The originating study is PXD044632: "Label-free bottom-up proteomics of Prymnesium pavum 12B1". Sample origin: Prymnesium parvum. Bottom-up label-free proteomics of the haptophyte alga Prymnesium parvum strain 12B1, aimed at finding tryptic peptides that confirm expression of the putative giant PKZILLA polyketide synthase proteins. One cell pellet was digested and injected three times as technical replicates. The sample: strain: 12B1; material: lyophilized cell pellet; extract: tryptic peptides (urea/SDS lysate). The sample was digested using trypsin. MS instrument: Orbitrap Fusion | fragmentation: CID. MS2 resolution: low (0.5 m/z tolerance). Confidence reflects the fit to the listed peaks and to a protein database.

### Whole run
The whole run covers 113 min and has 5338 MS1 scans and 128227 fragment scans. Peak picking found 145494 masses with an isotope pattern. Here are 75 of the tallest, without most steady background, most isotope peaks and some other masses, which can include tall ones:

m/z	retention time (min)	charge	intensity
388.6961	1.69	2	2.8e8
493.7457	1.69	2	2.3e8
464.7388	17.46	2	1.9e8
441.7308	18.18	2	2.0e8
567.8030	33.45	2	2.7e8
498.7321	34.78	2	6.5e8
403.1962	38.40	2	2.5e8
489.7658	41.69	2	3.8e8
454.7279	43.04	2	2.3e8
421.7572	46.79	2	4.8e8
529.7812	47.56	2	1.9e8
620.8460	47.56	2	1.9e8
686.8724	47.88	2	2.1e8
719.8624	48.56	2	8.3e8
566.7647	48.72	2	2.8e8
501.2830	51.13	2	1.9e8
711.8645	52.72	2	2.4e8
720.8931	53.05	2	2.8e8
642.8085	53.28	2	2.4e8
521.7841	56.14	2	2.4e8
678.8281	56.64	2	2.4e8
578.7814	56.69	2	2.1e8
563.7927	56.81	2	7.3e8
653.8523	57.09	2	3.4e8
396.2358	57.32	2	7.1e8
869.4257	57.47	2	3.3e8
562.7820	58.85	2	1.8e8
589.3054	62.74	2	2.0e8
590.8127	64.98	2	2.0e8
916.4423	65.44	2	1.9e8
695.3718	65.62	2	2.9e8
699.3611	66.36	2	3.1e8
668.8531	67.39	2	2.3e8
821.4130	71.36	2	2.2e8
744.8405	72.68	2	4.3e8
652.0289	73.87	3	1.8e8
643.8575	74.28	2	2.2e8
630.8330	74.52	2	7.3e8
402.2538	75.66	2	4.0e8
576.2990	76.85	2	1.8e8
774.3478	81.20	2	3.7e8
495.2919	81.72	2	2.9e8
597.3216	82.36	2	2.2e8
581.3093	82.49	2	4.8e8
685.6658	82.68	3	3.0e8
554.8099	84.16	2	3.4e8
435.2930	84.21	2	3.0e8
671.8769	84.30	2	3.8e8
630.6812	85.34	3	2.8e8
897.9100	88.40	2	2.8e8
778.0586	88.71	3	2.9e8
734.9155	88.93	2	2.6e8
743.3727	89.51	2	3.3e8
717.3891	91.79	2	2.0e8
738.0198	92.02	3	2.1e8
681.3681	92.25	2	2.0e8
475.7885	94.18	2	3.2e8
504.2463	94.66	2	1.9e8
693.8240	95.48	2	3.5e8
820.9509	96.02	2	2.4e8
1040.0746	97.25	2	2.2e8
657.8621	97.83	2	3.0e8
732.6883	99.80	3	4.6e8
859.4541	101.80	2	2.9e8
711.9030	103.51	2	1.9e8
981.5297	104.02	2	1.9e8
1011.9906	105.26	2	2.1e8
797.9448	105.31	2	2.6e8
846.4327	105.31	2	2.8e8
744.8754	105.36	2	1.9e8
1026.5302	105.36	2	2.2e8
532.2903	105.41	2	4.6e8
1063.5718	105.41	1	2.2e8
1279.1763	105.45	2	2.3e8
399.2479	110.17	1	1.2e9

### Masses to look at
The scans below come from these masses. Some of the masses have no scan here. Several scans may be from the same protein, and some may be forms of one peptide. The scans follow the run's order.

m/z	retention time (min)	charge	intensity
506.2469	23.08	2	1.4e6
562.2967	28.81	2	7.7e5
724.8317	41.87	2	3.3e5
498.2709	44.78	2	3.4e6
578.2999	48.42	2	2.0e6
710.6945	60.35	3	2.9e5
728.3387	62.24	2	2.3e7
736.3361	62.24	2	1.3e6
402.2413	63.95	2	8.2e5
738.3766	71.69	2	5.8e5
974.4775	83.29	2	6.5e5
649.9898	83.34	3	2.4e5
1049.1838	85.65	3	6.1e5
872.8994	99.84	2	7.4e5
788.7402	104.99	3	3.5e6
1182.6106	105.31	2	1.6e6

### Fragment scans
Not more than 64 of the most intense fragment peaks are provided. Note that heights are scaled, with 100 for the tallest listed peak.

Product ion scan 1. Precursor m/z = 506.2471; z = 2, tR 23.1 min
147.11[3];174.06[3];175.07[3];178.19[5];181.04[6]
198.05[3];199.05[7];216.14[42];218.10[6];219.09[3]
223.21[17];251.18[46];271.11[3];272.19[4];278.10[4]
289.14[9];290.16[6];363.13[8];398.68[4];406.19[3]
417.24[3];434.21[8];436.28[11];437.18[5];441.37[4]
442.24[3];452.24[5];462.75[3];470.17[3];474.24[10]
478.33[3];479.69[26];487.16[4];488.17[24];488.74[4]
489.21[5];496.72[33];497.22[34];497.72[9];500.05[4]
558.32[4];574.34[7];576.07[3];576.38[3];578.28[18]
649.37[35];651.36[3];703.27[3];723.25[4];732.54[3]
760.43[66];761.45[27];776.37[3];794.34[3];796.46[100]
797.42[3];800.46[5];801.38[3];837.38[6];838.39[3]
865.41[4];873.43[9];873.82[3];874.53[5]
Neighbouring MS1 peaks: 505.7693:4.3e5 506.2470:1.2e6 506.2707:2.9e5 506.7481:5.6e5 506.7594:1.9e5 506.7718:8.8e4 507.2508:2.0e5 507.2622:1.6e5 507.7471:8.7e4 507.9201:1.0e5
Shortlist:
* SQM[Oxidation]AAAFAAK (99%)
Assigned peaks: 147.11 -> y1+; 218.10 -> y2+; 289.14 -> y3+; 436.28 -> y4+; 578.28 -> y6+; 649.37 -> y7+; 796.46 -> y8+; 462.75 -> y9++; 216.14 -> b2+; 363.13 -> b3+; 434.21 -> b4+; 576.38 -> b6+; 723.25 -> b7+; 794.34 -> b8+; 865.41 -> b9+; 272.19 -> y3-NH3+; 198.05 -> b2-H2O+; 199.05 -> b2-NH3+; 417.24 -> b4-NH3+; 487.16 -> b5-H2O+; 488.17 -> b5-NH3+; 558.32 -> b6-H2O+; 776.37 -> b8-H2O+; 406.19 -> a4+; 837.38 -> a9+; 497.22 -> precursor-H2O++; 797.42 -> y8+ isotope

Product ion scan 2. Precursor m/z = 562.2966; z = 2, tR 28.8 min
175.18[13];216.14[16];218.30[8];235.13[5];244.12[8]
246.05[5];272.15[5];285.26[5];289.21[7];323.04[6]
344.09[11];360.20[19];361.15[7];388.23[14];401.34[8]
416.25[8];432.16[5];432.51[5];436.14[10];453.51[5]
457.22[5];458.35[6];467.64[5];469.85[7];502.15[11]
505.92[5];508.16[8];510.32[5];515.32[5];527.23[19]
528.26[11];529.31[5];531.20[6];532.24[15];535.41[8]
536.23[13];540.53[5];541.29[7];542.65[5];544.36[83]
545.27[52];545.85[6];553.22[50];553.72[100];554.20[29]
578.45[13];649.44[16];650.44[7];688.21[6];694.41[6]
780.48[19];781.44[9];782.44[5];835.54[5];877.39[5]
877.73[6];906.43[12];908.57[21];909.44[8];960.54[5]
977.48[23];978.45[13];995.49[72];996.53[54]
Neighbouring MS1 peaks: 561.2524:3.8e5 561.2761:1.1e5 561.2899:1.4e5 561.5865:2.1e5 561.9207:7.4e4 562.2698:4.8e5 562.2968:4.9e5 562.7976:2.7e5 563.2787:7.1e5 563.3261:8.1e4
Against scan 1, this peptide measures about 112.10 Da heavier. Shared peaks include that scan's y2+, y3+, y4+, y6+ and y7+. Moved by the same mass: scan 1's b6+ to 688.21 (b7+ here), b7+ to 835.54 (b8+ here), b8+ to 906.43 (b9+ here), b9+ to 977.48 (b10+ here), y8+ to 908.57 (y9+ here).
Shortlist:
* KSQMAAAFAAK (99%)
Assigned peaks: 218.30 -> y2+; 289.21 -> y3+; 436.14 -> y4+; 578.45 -> y6+; 649.44 -> y7+; 780.48 -> y8+; 908.57 -> y9+; 995.49 -> y10+; 216.14 -> b2+; 344.09 -> b3+; 688.21 -> b7+; 835.54 -> b8+; 906.43 -> b9+; 977.48 -> b10+; 272.15 -> y3-NH3+; 457.22 -> b4-H2O+; 458.35 -> b4-NH3+; 960.54 -> b10-NH3+; 553.72 -> precursor-H2O++; 650.44 -> y7+ isotope; 781.44 -> y8+ isotope; 909.44 -> y9+ isotope; 978.45 -> b10+ isotope; 996.53 -> y10+ isotope

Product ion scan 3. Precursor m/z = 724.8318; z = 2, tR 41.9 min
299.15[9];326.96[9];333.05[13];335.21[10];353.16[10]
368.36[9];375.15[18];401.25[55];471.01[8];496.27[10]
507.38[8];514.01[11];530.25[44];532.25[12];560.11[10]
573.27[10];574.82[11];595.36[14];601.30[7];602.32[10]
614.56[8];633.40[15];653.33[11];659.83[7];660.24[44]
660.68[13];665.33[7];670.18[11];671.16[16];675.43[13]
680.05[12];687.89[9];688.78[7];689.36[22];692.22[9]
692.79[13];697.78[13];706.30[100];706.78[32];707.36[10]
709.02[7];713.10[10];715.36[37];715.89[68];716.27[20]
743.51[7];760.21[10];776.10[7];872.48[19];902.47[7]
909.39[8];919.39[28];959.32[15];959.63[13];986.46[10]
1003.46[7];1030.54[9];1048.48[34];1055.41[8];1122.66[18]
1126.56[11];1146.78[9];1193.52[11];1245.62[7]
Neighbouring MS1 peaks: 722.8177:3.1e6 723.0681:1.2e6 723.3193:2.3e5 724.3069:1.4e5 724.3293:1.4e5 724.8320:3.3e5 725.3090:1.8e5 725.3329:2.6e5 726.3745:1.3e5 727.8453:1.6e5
Shortlist:
* SPAAYSENVEPER (99%)
Assigned peaks: 401.25 -> y3+; 530.25 -> y4+; 743.51 -> y6+; 872.48 -> y7+; 959.32 -> y8+; 1122.66 -> y9+; 1193.52 -> y10+; 326.96 -> b4+; 706.30 -> b7+; 919.39 -> b9+; 1048.48 -> b10+; 902.47 -> b9-NH3+; 1030.54 -> b10-H2O+; 299.15 -> a4+; 715.89 -> precursor-H2O++

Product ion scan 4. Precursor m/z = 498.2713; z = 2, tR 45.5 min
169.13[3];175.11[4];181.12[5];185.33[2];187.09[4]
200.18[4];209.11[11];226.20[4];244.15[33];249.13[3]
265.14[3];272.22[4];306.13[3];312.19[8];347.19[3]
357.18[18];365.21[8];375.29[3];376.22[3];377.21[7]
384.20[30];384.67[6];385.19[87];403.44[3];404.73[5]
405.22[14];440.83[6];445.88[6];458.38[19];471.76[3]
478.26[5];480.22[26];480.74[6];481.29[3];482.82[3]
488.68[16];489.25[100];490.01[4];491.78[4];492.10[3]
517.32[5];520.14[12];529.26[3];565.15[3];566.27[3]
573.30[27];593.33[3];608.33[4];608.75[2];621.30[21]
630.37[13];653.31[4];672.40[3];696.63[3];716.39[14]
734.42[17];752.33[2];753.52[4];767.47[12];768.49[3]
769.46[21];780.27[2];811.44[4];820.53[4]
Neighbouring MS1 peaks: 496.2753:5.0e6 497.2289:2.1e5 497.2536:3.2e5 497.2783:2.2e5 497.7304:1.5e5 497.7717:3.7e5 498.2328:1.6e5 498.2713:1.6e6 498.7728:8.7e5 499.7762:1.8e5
Shortlist:
* EPPVDTLPK (99%)
Assigned peaks: 244.15 -> y2+; 357.18 -> y3+; 458.38 -> y4+; 573.30 -> y5+; 672.40 -> y6+; 769.46 -> y7+; 385.19 -> y7++; 752.33 -> b7+; 209.11 -> b2-H2O+; 306.13 -> b3-H2O+; 405.22 -> b4-H2O+; 520.14 -> b5-H2O+; 621.30 -> b6-H2O+; 734.42 -> b7-H2O+; 489.25 -> precursor-H2O++

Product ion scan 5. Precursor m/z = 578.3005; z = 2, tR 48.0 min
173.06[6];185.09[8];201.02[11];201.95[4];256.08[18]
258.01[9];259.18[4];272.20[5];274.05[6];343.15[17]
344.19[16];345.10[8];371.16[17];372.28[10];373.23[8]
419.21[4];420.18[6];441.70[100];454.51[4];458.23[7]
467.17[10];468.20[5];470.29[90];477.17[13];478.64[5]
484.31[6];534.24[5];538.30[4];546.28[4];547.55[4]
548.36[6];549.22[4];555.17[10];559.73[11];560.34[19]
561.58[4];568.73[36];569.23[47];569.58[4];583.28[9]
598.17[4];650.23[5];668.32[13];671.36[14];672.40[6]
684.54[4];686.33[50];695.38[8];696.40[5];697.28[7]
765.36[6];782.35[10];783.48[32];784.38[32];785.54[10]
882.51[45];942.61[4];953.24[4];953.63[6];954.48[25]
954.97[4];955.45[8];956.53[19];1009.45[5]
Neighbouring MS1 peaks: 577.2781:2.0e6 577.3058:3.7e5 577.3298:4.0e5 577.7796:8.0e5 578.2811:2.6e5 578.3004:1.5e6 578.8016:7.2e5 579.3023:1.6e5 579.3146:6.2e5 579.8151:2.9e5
Shortlist:
* DSAPTTLPTPR (99%)
Assigned peaks: 272.20 -> y2+; 373.23 -> y3+; 470.29 -> y4+; 583.28 -> y5+; 684.54 -> y6+; 882.51 -> y8+; 441.70 -> y8++; 953.63 -> y9+; 477.17 -> y9++; 274.05 -> b3+; 371.16 -> b4+; 686.33 -> b7+; 783.48 -> b8+; 185.09 -> b2-H2O+; 256.08 -> b3-H2O+; 555.17 -> b6-H2O+; 668.32 -> b7-H2O+; 765.36 -> b8-H2O+; 343.15 -> a4+; 569.23 -> precursor-H2O++

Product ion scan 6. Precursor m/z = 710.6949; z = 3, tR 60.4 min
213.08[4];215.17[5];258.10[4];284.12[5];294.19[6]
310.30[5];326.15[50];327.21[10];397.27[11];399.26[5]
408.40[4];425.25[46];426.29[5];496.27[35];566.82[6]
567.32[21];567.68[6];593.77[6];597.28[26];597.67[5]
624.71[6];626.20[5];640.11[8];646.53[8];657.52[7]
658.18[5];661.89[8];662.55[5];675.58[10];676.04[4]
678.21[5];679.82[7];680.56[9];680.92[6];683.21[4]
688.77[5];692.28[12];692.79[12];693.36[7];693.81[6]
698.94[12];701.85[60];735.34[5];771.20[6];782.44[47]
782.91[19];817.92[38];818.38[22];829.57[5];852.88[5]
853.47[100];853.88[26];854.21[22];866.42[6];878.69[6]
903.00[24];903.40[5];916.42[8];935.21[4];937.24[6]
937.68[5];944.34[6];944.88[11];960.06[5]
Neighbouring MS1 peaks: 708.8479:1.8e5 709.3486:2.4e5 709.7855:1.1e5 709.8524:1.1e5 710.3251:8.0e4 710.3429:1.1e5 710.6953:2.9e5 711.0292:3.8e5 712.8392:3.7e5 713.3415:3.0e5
Shortlist:
* DPLVAAPSQLNTSTHPQPEK (90%)
Assigned peaks: 735.34 -> y6+; 782.44 -> y14++; 817.92 -> y15++; 853.47 -> y16++; 903.00 -> y17++; 213.08 -> b2+; 326.15 -> b3+; 425.25 -> b4+; 496.27 -> b5+; 567.32 -> b6+; 258.10 -> y2-H2O+; 397.27 -> a4+; 426.29 -> b4+ isotope

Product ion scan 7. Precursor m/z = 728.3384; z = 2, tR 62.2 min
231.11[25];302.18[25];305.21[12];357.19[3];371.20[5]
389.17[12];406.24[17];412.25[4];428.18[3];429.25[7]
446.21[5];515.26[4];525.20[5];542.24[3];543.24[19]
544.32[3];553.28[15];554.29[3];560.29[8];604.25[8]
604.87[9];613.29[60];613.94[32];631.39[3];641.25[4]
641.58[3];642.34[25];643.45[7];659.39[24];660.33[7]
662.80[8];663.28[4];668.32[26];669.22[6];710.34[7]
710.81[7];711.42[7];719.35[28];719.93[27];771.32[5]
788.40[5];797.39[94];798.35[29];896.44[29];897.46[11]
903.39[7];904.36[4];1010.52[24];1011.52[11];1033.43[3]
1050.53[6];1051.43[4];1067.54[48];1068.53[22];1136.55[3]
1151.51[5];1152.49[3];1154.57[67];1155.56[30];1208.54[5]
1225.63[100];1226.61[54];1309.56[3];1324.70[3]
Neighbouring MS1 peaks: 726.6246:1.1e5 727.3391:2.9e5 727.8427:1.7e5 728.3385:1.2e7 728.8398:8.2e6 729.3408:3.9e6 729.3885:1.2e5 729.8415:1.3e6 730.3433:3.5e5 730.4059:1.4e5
Shortlist:
* MVASGNVEDFTSAK (99%)
Assigned peaks: 305.21 -> y3+; 406.24 -> y4+; 553.28 -> y5+; 668.32 -> y6+; 797.39 -> y7+; 896.44 -> y8+; 1010.52 -> y9+; 1067.54 -> y10+; 1154.57 -> y11+; 1225.63 -> y12+; 613.29 -> y12++; 1324.70 -> y13+; 662.80 -> y13++; 231.11 -> b2+; 302.18 -> b3+; 389.17 -> b4+; 446.21 -> b5+; 560.29 -> b6+; 659.39 -> b7+; 788.40 -> b8+; 903.39 -> b9+; 1151.51 -> b11+; 1309.56 -> b13+; 1136.55 -> y11-H2O+; 1208.54 -> y12-NH3+; 371.20 -> b4-H2O+; 428.18 -> b5-H2O+; 429.25 -> b5-NH3+; 542.24 -> b6-H2O+; 543.24 -> b6-NH3+; 641.25 -> b7-H2O+; 642.34 -> b7-NH3+; 771.32 -> b8-NH3+; 1033.43 -> b10-NH3+; 631.39 -> a7+; 719.35 -> precursor-H2O++; 544.32 -> b6-NH3+ isotope; 554.29 -> y5+ isotope; 643.45 -> b7-NH3+ isotope; 660.33 -> b7+ isotope; 669.22 -> y6+ isotope; 798.35 -> y7+ isotope; 897.46 -> y8+ isotope; 904.36 -> b9+ isotope; 1011.52 -> y9+ isotope; 1068.53 -> y10+ isotope; 1152.49 -> b11+ isotope; 1155.56 -> y11+ isotope; 1226.61 -> y12+ isotope

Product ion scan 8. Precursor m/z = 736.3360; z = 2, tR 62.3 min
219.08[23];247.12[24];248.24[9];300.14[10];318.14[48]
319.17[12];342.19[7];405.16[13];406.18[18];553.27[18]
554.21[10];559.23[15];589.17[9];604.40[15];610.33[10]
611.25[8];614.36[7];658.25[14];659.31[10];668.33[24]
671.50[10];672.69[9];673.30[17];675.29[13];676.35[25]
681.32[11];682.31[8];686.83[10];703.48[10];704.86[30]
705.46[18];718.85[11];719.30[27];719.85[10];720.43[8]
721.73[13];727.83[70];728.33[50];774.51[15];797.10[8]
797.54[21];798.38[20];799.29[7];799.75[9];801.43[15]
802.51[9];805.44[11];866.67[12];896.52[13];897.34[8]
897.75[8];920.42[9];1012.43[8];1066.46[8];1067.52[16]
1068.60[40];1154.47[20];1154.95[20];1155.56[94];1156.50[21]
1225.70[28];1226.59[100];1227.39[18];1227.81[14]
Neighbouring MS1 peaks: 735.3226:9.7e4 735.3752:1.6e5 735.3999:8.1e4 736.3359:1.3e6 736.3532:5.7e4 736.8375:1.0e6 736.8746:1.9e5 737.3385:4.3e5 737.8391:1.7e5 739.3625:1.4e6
Relative to scan 7, this peptide measures about 16.00 Da heavier. Shared peaks include scan 7's y4+, y5+, y6+, y8+, y10+, y11+ and y12+. Shifted by that mass: that scan's b2+ to 247.12, b3+ to 318.14, b4+ to 405.16, b7+ to 675.29.
Shortlist:
* M[Oxidation]VASGNVEDFTSAK (99%)
Assigned peaks: 406.18 -> y4+; 553.27 -> y5+; 668.33 -> y6+; 896.52 -> y8+; 1067.52 -> y10+; 1154.47 -> y11+; 1225.70 -> y12+; 247.12 -> b2+; 318.14 -> b3+; 405.16 -> b4+; 675.29 -> b7+; 1066.46 -> b10+; 300.14 -> b3-H2O+; 559.23 -> b6-NH3+; 658.25 -> b7-NH3+; 219.08 -> a2+; 1226.59 -> a12+; 727.83 -> precursor-H2O++; 897.34 -> y8+ isotope

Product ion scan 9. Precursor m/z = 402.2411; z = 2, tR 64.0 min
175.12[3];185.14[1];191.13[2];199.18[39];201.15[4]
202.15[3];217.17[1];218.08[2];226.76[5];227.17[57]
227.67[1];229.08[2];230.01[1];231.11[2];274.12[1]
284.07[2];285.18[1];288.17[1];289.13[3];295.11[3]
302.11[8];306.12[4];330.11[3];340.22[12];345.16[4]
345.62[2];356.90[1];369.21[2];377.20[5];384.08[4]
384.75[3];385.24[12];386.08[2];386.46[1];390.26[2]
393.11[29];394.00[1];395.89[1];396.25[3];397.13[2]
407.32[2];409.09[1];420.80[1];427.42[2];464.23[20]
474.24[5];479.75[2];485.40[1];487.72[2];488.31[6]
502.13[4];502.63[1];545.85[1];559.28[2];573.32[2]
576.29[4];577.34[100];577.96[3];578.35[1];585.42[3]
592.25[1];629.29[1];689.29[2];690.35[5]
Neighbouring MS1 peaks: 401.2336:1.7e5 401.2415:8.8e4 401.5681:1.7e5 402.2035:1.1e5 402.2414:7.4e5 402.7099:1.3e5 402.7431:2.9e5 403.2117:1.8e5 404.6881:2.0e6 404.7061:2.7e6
Shortlist:
* LLLSAMR (99%)
Assigned peaks: 175.12 -> y1+; 306.12 -> y2+; 377.20 -> y3+; 464.23 -> y4+; 577.34 -> y5+; 690.35 -> y6+; 227.17 -> b2+; 340.22 -> b3+; 199.18 -> a2+; 393.11 -> precursor-H2O++

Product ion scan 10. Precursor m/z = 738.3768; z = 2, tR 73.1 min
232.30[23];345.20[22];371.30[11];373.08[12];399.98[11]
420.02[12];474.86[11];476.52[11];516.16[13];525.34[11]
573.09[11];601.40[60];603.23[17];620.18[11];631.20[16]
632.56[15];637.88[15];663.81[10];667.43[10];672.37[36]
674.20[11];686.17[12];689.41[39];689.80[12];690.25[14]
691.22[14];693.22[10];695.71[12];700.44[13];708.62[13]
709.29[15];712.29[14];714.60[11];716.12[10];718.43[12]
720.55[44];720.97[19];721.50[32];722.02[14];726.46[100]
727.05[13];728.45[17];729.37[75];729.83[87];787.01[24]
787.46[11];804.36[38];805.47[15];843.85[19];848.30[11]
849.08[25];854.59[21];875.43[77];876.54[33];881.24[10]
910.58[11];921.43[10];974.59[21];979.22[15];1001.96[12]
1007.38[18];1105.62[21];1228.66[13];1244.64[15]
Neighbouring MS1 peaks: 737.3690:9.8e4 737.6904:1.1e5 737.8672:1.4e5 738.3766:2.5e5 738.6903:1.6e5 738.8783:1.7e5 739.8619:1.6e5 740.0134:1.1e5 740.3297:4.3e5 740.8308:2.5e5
Shortlist:
* LEQMVADGSTVLGR (99%)
Assigned peaks: 232.30 -> y2+; 345.20 -> y3+; 632.56 -> y6+; 689.41 -> y7+; 804.36 -> y8+; 875.43 -> y9+; 974.59 -> y10+; 1105.62 -> y11+; 371.30 -> b3+; 601.40 -> b5+; 672.37 -> b6+; 787.46 -> b7+; 1244.64 -> b12+; 729.83 -> precursor-H2O++; 805.47 -> y8+ isotope; 876.54 -> y9+ isotope

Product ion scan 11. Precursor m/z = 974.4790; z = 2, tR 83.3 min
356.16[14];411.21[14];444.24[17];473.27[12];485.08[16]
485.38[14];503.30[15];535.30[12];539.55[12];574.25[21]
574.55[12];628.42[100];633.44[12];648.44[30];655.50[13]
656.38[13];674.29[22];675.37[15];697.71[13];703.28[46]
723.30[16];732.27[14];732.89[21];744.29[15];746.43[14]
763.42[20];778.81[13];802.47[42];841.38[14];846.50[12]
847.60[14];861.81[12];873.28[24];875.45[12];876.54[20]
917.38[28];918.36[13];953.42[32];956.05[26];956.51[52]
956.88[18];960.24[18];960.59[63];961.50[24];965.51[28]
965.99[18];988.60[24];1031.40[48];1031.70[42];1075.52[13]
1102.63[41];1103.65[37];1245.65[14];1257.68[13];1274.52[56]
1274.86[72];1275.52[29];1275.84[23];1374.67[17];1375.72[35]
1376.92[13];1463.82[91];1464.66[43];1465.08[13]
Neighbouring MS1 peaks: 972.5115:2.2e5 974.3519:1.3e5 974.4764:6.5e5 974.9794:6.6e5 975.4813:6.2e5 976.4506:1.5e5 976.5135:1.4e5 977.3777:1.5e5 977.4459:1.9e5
Shortlist:
* LLEEPTYAASAVEAEGAAR (99%)
Assigned peaks: 503.30 -> y5+; 574.25 -> y6+; 703.28 -> y7+; 802.47 -> y8+; 873.28 -> y9+; 960.59 -> y10+; 1031.40 -> y11+; 1102.63 -> y12+; 633.44 -> y13++; 1463.82 -> y15+; 861.81 -> y17++; 356.16 -> b3+; 485.38 -> b4+; 846.50 -> b7+; 917.38 -> b8+; 988.60 -> b9+; 1075.52 -> b10+; 1245.65 -> b12+; 1374.67 -> b13+; 655.50 -> a6+; 965.51 -> precursor-H2O++; 918.36 -> b8+ isotope; 961.50 -> y10+ isotope; 1464.66 -> y15+ isotope

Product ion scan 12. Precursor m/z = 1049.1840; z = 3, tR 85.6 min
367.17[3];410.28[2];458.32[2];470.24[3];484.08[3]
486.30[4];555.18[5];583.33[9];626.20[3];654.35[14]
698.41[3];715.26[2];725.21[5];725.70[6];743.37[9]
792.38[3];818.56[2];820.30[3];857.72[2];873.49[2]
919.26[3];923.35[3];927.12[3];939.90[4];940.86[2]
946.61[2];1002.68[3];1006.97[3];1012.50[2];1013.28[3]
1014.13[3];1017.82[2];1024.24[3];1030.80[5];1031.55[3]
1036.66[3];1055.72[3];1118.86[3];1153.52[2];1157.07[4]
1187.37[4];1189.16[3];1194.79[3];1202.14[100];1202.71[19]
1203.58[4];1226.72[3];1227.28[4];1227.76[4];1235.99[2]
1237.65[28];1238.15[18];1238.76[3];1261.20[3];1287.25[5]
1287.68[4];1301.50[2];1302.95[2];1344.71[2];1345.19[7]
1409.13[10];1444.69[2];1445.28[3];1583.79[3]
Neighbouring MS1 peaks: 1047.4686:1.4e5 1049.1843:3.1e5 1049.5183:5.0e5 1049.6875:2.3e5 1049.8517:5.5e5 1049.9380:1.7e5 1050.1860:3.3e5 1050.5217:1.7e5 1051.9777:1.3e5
Shortlist:
* ASVAEDVAPPVGAELRPAVEPEEGEGEALEK (90%)
Assigned peaks: 1583.79 -> y15+; 792.38 -> y15++; 927.12 -> y17++; 1055.72 -> y20++; 1153.52 -> y22++; 1202.14 -> y23++; 1237.65 -> y24++; 1287.25 -> y25++; 1344.71 -> y26++; 1409.13 -> y27++; 1444.69 -> y28++; 458.32 -> b5+; 743.37 -> b8+; 1036.66 -> b11+; 555.18 -> b6-H2O+; 654.35 -> b7-H2O+

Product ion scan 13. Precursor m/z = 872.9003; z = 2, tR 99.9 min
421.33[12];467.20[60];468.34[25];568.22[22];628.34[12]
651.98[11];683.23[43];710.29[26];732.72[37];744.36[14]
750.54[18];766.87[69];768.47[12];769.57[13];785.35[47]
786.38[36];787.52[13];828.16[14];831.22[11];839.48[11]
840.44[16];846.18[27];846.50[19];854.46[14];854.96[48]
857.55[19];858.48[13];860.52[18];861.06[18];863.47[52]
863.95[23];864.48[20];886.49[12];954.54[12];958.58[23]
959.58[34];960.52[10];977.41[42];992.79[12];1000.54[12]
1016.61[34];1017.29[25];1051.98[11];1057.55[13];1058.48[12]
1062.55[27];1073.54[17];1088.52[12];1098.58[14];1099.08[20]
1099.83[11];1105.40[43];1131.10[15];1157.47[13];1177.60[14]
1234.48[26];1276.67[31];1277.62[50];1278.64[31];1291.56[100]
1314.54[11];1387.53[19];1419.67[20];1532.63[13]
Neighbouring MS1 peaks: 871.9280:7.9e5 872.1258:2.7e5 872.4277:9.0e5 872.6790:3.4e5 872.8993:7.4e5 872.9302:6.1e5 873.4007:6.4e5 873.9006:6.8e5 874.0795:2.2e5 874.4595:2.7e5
Shortlist:
* VILQGEQMYDFMDR (99%)
Assigned peaks: 568.22 -> y4+; 683.23 -> y5+; 977.41 -> y7+; 1105.40 -> y8+; 1234.48 -> y9+; 1291.56 -> y10+; 1419.67 -> y11+; 710.29 -> y11++; 1532.63 -> y12+; 766.87 -> y12++; 768.47 -> b7+; 1062.55 -> b9+; 1177.60 -> b10+; 863.47 -> precursor-H2O++

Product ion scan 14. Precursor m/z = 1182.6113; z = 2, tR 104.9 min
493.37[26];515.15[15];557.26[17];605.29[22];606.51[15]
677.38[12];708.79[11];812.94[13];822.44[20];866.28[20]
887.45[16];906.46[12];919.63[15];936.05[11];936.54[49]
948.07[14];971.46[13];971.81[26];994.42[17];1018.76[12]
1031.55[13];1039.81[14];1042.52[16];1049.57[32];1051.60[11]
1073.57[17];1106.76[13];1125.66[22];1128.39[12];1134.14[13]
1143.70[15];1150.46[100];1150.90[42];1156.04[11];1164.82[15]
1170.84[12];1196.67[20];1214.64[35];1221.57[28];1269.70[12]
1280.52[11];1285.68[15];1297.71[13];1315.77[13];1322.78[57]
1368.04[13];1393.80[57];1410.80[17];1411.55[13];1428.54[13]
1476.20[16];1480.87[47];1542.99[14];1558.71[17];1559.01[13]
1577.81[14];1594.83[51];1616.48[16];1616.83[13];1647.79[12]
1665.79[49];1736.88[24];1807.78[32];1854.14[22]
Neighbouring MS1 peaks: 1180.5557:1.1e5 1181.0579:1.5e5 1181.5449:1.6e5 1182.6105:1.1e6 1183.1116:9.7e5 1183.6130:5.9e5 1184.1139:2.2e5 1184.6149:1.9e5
Shortlist:
* IITASAAAANSATATLNSELSTSAK (99%)
Assigned peaks: 493.37 -> y5+; 822.44 -> y8+; 936.54 -> y9+; 1049.57 -> y10+; 1150.46 -> y11+; 1221.57 -> y12+; 1322.78 -> y13+; 1393.80 -> y14+; 1480.87 -> y15+; 1594.83 -> y16+; 1665.79 -> y17+; 1736.88 -> y18+; 1807.78 -> y19+; 557.26 -> b6+; 971.46 -> b11+; 1042.52 -> b12+; 1143.70 -> b13+; 1214.64 -> b14+; 1315.77 -> b15+; 1542.99 -> b17+; 1031.55 -> y10-H2O+; 1577.81 -> y16-NH3+; 1647.79 -> y17-H2O+; 1125.66 -> b13-H2O+; 1196.67 -> b14-H2O+; 1297.71 -> b15-H2O+; 1410.80 -> b16-H2O+

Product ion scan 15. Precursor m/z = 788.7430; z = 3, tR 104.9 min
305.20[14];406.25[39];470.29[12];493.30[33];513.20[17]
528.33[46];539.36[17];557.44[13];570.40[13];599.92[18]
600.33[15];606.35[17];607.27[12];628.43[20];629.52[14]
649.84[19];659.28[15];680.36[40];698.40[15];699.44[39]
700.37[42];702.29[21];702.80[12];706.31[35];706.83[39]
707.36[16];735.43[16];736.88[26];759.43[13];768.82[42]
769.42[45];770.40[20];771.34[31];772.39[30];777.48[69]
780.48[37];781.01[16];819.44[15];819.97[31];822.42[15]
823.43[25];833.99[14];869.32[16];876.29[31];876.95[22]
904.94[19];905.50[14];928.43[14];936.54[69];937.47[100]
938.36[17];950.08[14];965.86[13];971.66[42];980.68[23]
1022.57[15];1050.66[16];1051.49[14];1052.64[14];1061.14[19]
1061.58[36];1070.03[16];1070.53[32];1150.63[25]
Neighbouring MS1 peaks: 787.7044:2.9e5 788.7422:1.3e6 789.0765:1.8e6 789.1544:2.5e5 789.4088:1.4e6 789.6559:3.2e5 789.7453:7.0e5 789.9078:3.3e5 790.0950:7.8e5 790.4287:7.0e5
Same neutral mass as scan 14, in a different charge state and at about the same time. The peaks in common include scan 14's b6+, y5+, y8+, y9+ and y11+.
Shortlist:
* IITASAAAANSATATLNSELSTSAK (99%)
Assigned peaks: 305.20 -> y3+; 406.25 -> y4+; 493.30 -> y5+; 606.35 -> y6+; 735.43 -> y7+; 822.42 -> y8+; 936.54 -> y9+; 1150.63 -> y11+; 869.32 -> y18++; 1070.03 -> y23++; 557.44 -> b6+; 628.43 -> b7+; 699.44 -> b8+; 539.36 -> b6-H2O+

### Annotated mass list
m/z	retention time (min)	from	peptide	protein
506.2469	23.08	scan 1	SQM[Oxidation]AAAFAAK	Uncharacterized protein (A0AB34JD70)
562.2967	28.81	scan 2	KSQMAAAFAAK	Uncharacterized protein (A0AB34JD70)
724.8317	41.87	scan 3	SPAAYSENVEPER	Fas-binding factor 1 C-terminal domain-containing protein (A0AB34IPT0)
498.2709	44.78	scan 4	EPPVDTLPK	Uncharacterized protein (A0AB34JZJ6)
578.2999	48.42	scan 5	DSAPTTLPTPR	Uncharacterized protein (A0AB34JZJ6)
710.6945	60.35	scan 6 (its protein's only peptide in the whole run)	DPLVAAPSQLNTSTHPQPEK	SAP domain-containing protein (A0AB34JII6) (rests on one peptide)
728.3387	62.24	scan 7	MVASGNVEDFTSAK	Uncharacterized protein (A0AB34JD70)
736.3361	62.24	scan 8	M[Oxidation]VASGNVEDFTSAK	Uncharacterized protein (A0AB34JD70)
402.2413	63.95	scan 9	LLLSAMR	Large ribosomal subunit protein uL5 C-terminal domain-containing protein (A0AB34KCU9)
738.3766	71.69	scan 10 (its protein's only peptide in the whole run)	LEQMVADGSTVLGR	Protein xylosyltransferase (A0AB34JHE3) (rests on one peptide)
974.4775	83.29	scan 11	LLEEPTYAASAVEAEGAAR	Uncharacterized protein (A0AB34K6Y2)
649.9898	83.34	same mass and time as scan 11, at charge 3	LLEEPTYAASAVEAEGAAR	Uncharacterized protein (A0AB34K6Y2)
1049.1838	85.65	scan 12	ASVAEDVAPPVGAELRPAVEPEEGEGEALEK	Uncharacterized protein (A0AB34K6Y2)
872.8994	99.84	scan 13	VILQGEQMYDFMDR	Large ribosomal subunit protein uL5 C-terminal domain-containing protein (A0AB34KCU9)
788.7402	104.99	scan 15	IITASAAAANSATATLNSELSTSAK	Uncharacterized protein (A0AB34JD70)
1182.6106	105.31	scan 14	IITASAAAANSATATLNSELSTSAK	Uncharacterized protein (A0AB34JD70)

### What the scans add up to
- Scans 1, 2, 7, 8, 14 and 15: 4 peptides of Uncharacterized protein (AB1Y20_003060, A0AB34JD70). These scans cover residues 102-126 and 149-173 of its 267 residues.
- Scans 4 and 5: 2 peptides of Uncharacterized protein (AB1Y20_015150, A0AB34JZJ6). These scans cover residues 160-168 and 220-230 of its 302 residues.
- Scans 9 and 13: 2 peptides of Large ribosomal subunit protein uL5 C-terminal domain-containing protein (AB1Y20_001829, A0AB34KCU9). These scans cover residues 90-103 and 175-181 of its 187 residues.
- Scans 11 and 12: 2 peptides of Uncharacterized protein (AB1Y20_009792, A0AB34K6Y2). These scans cover residues 357-375 and 443-473 of its 548 residues.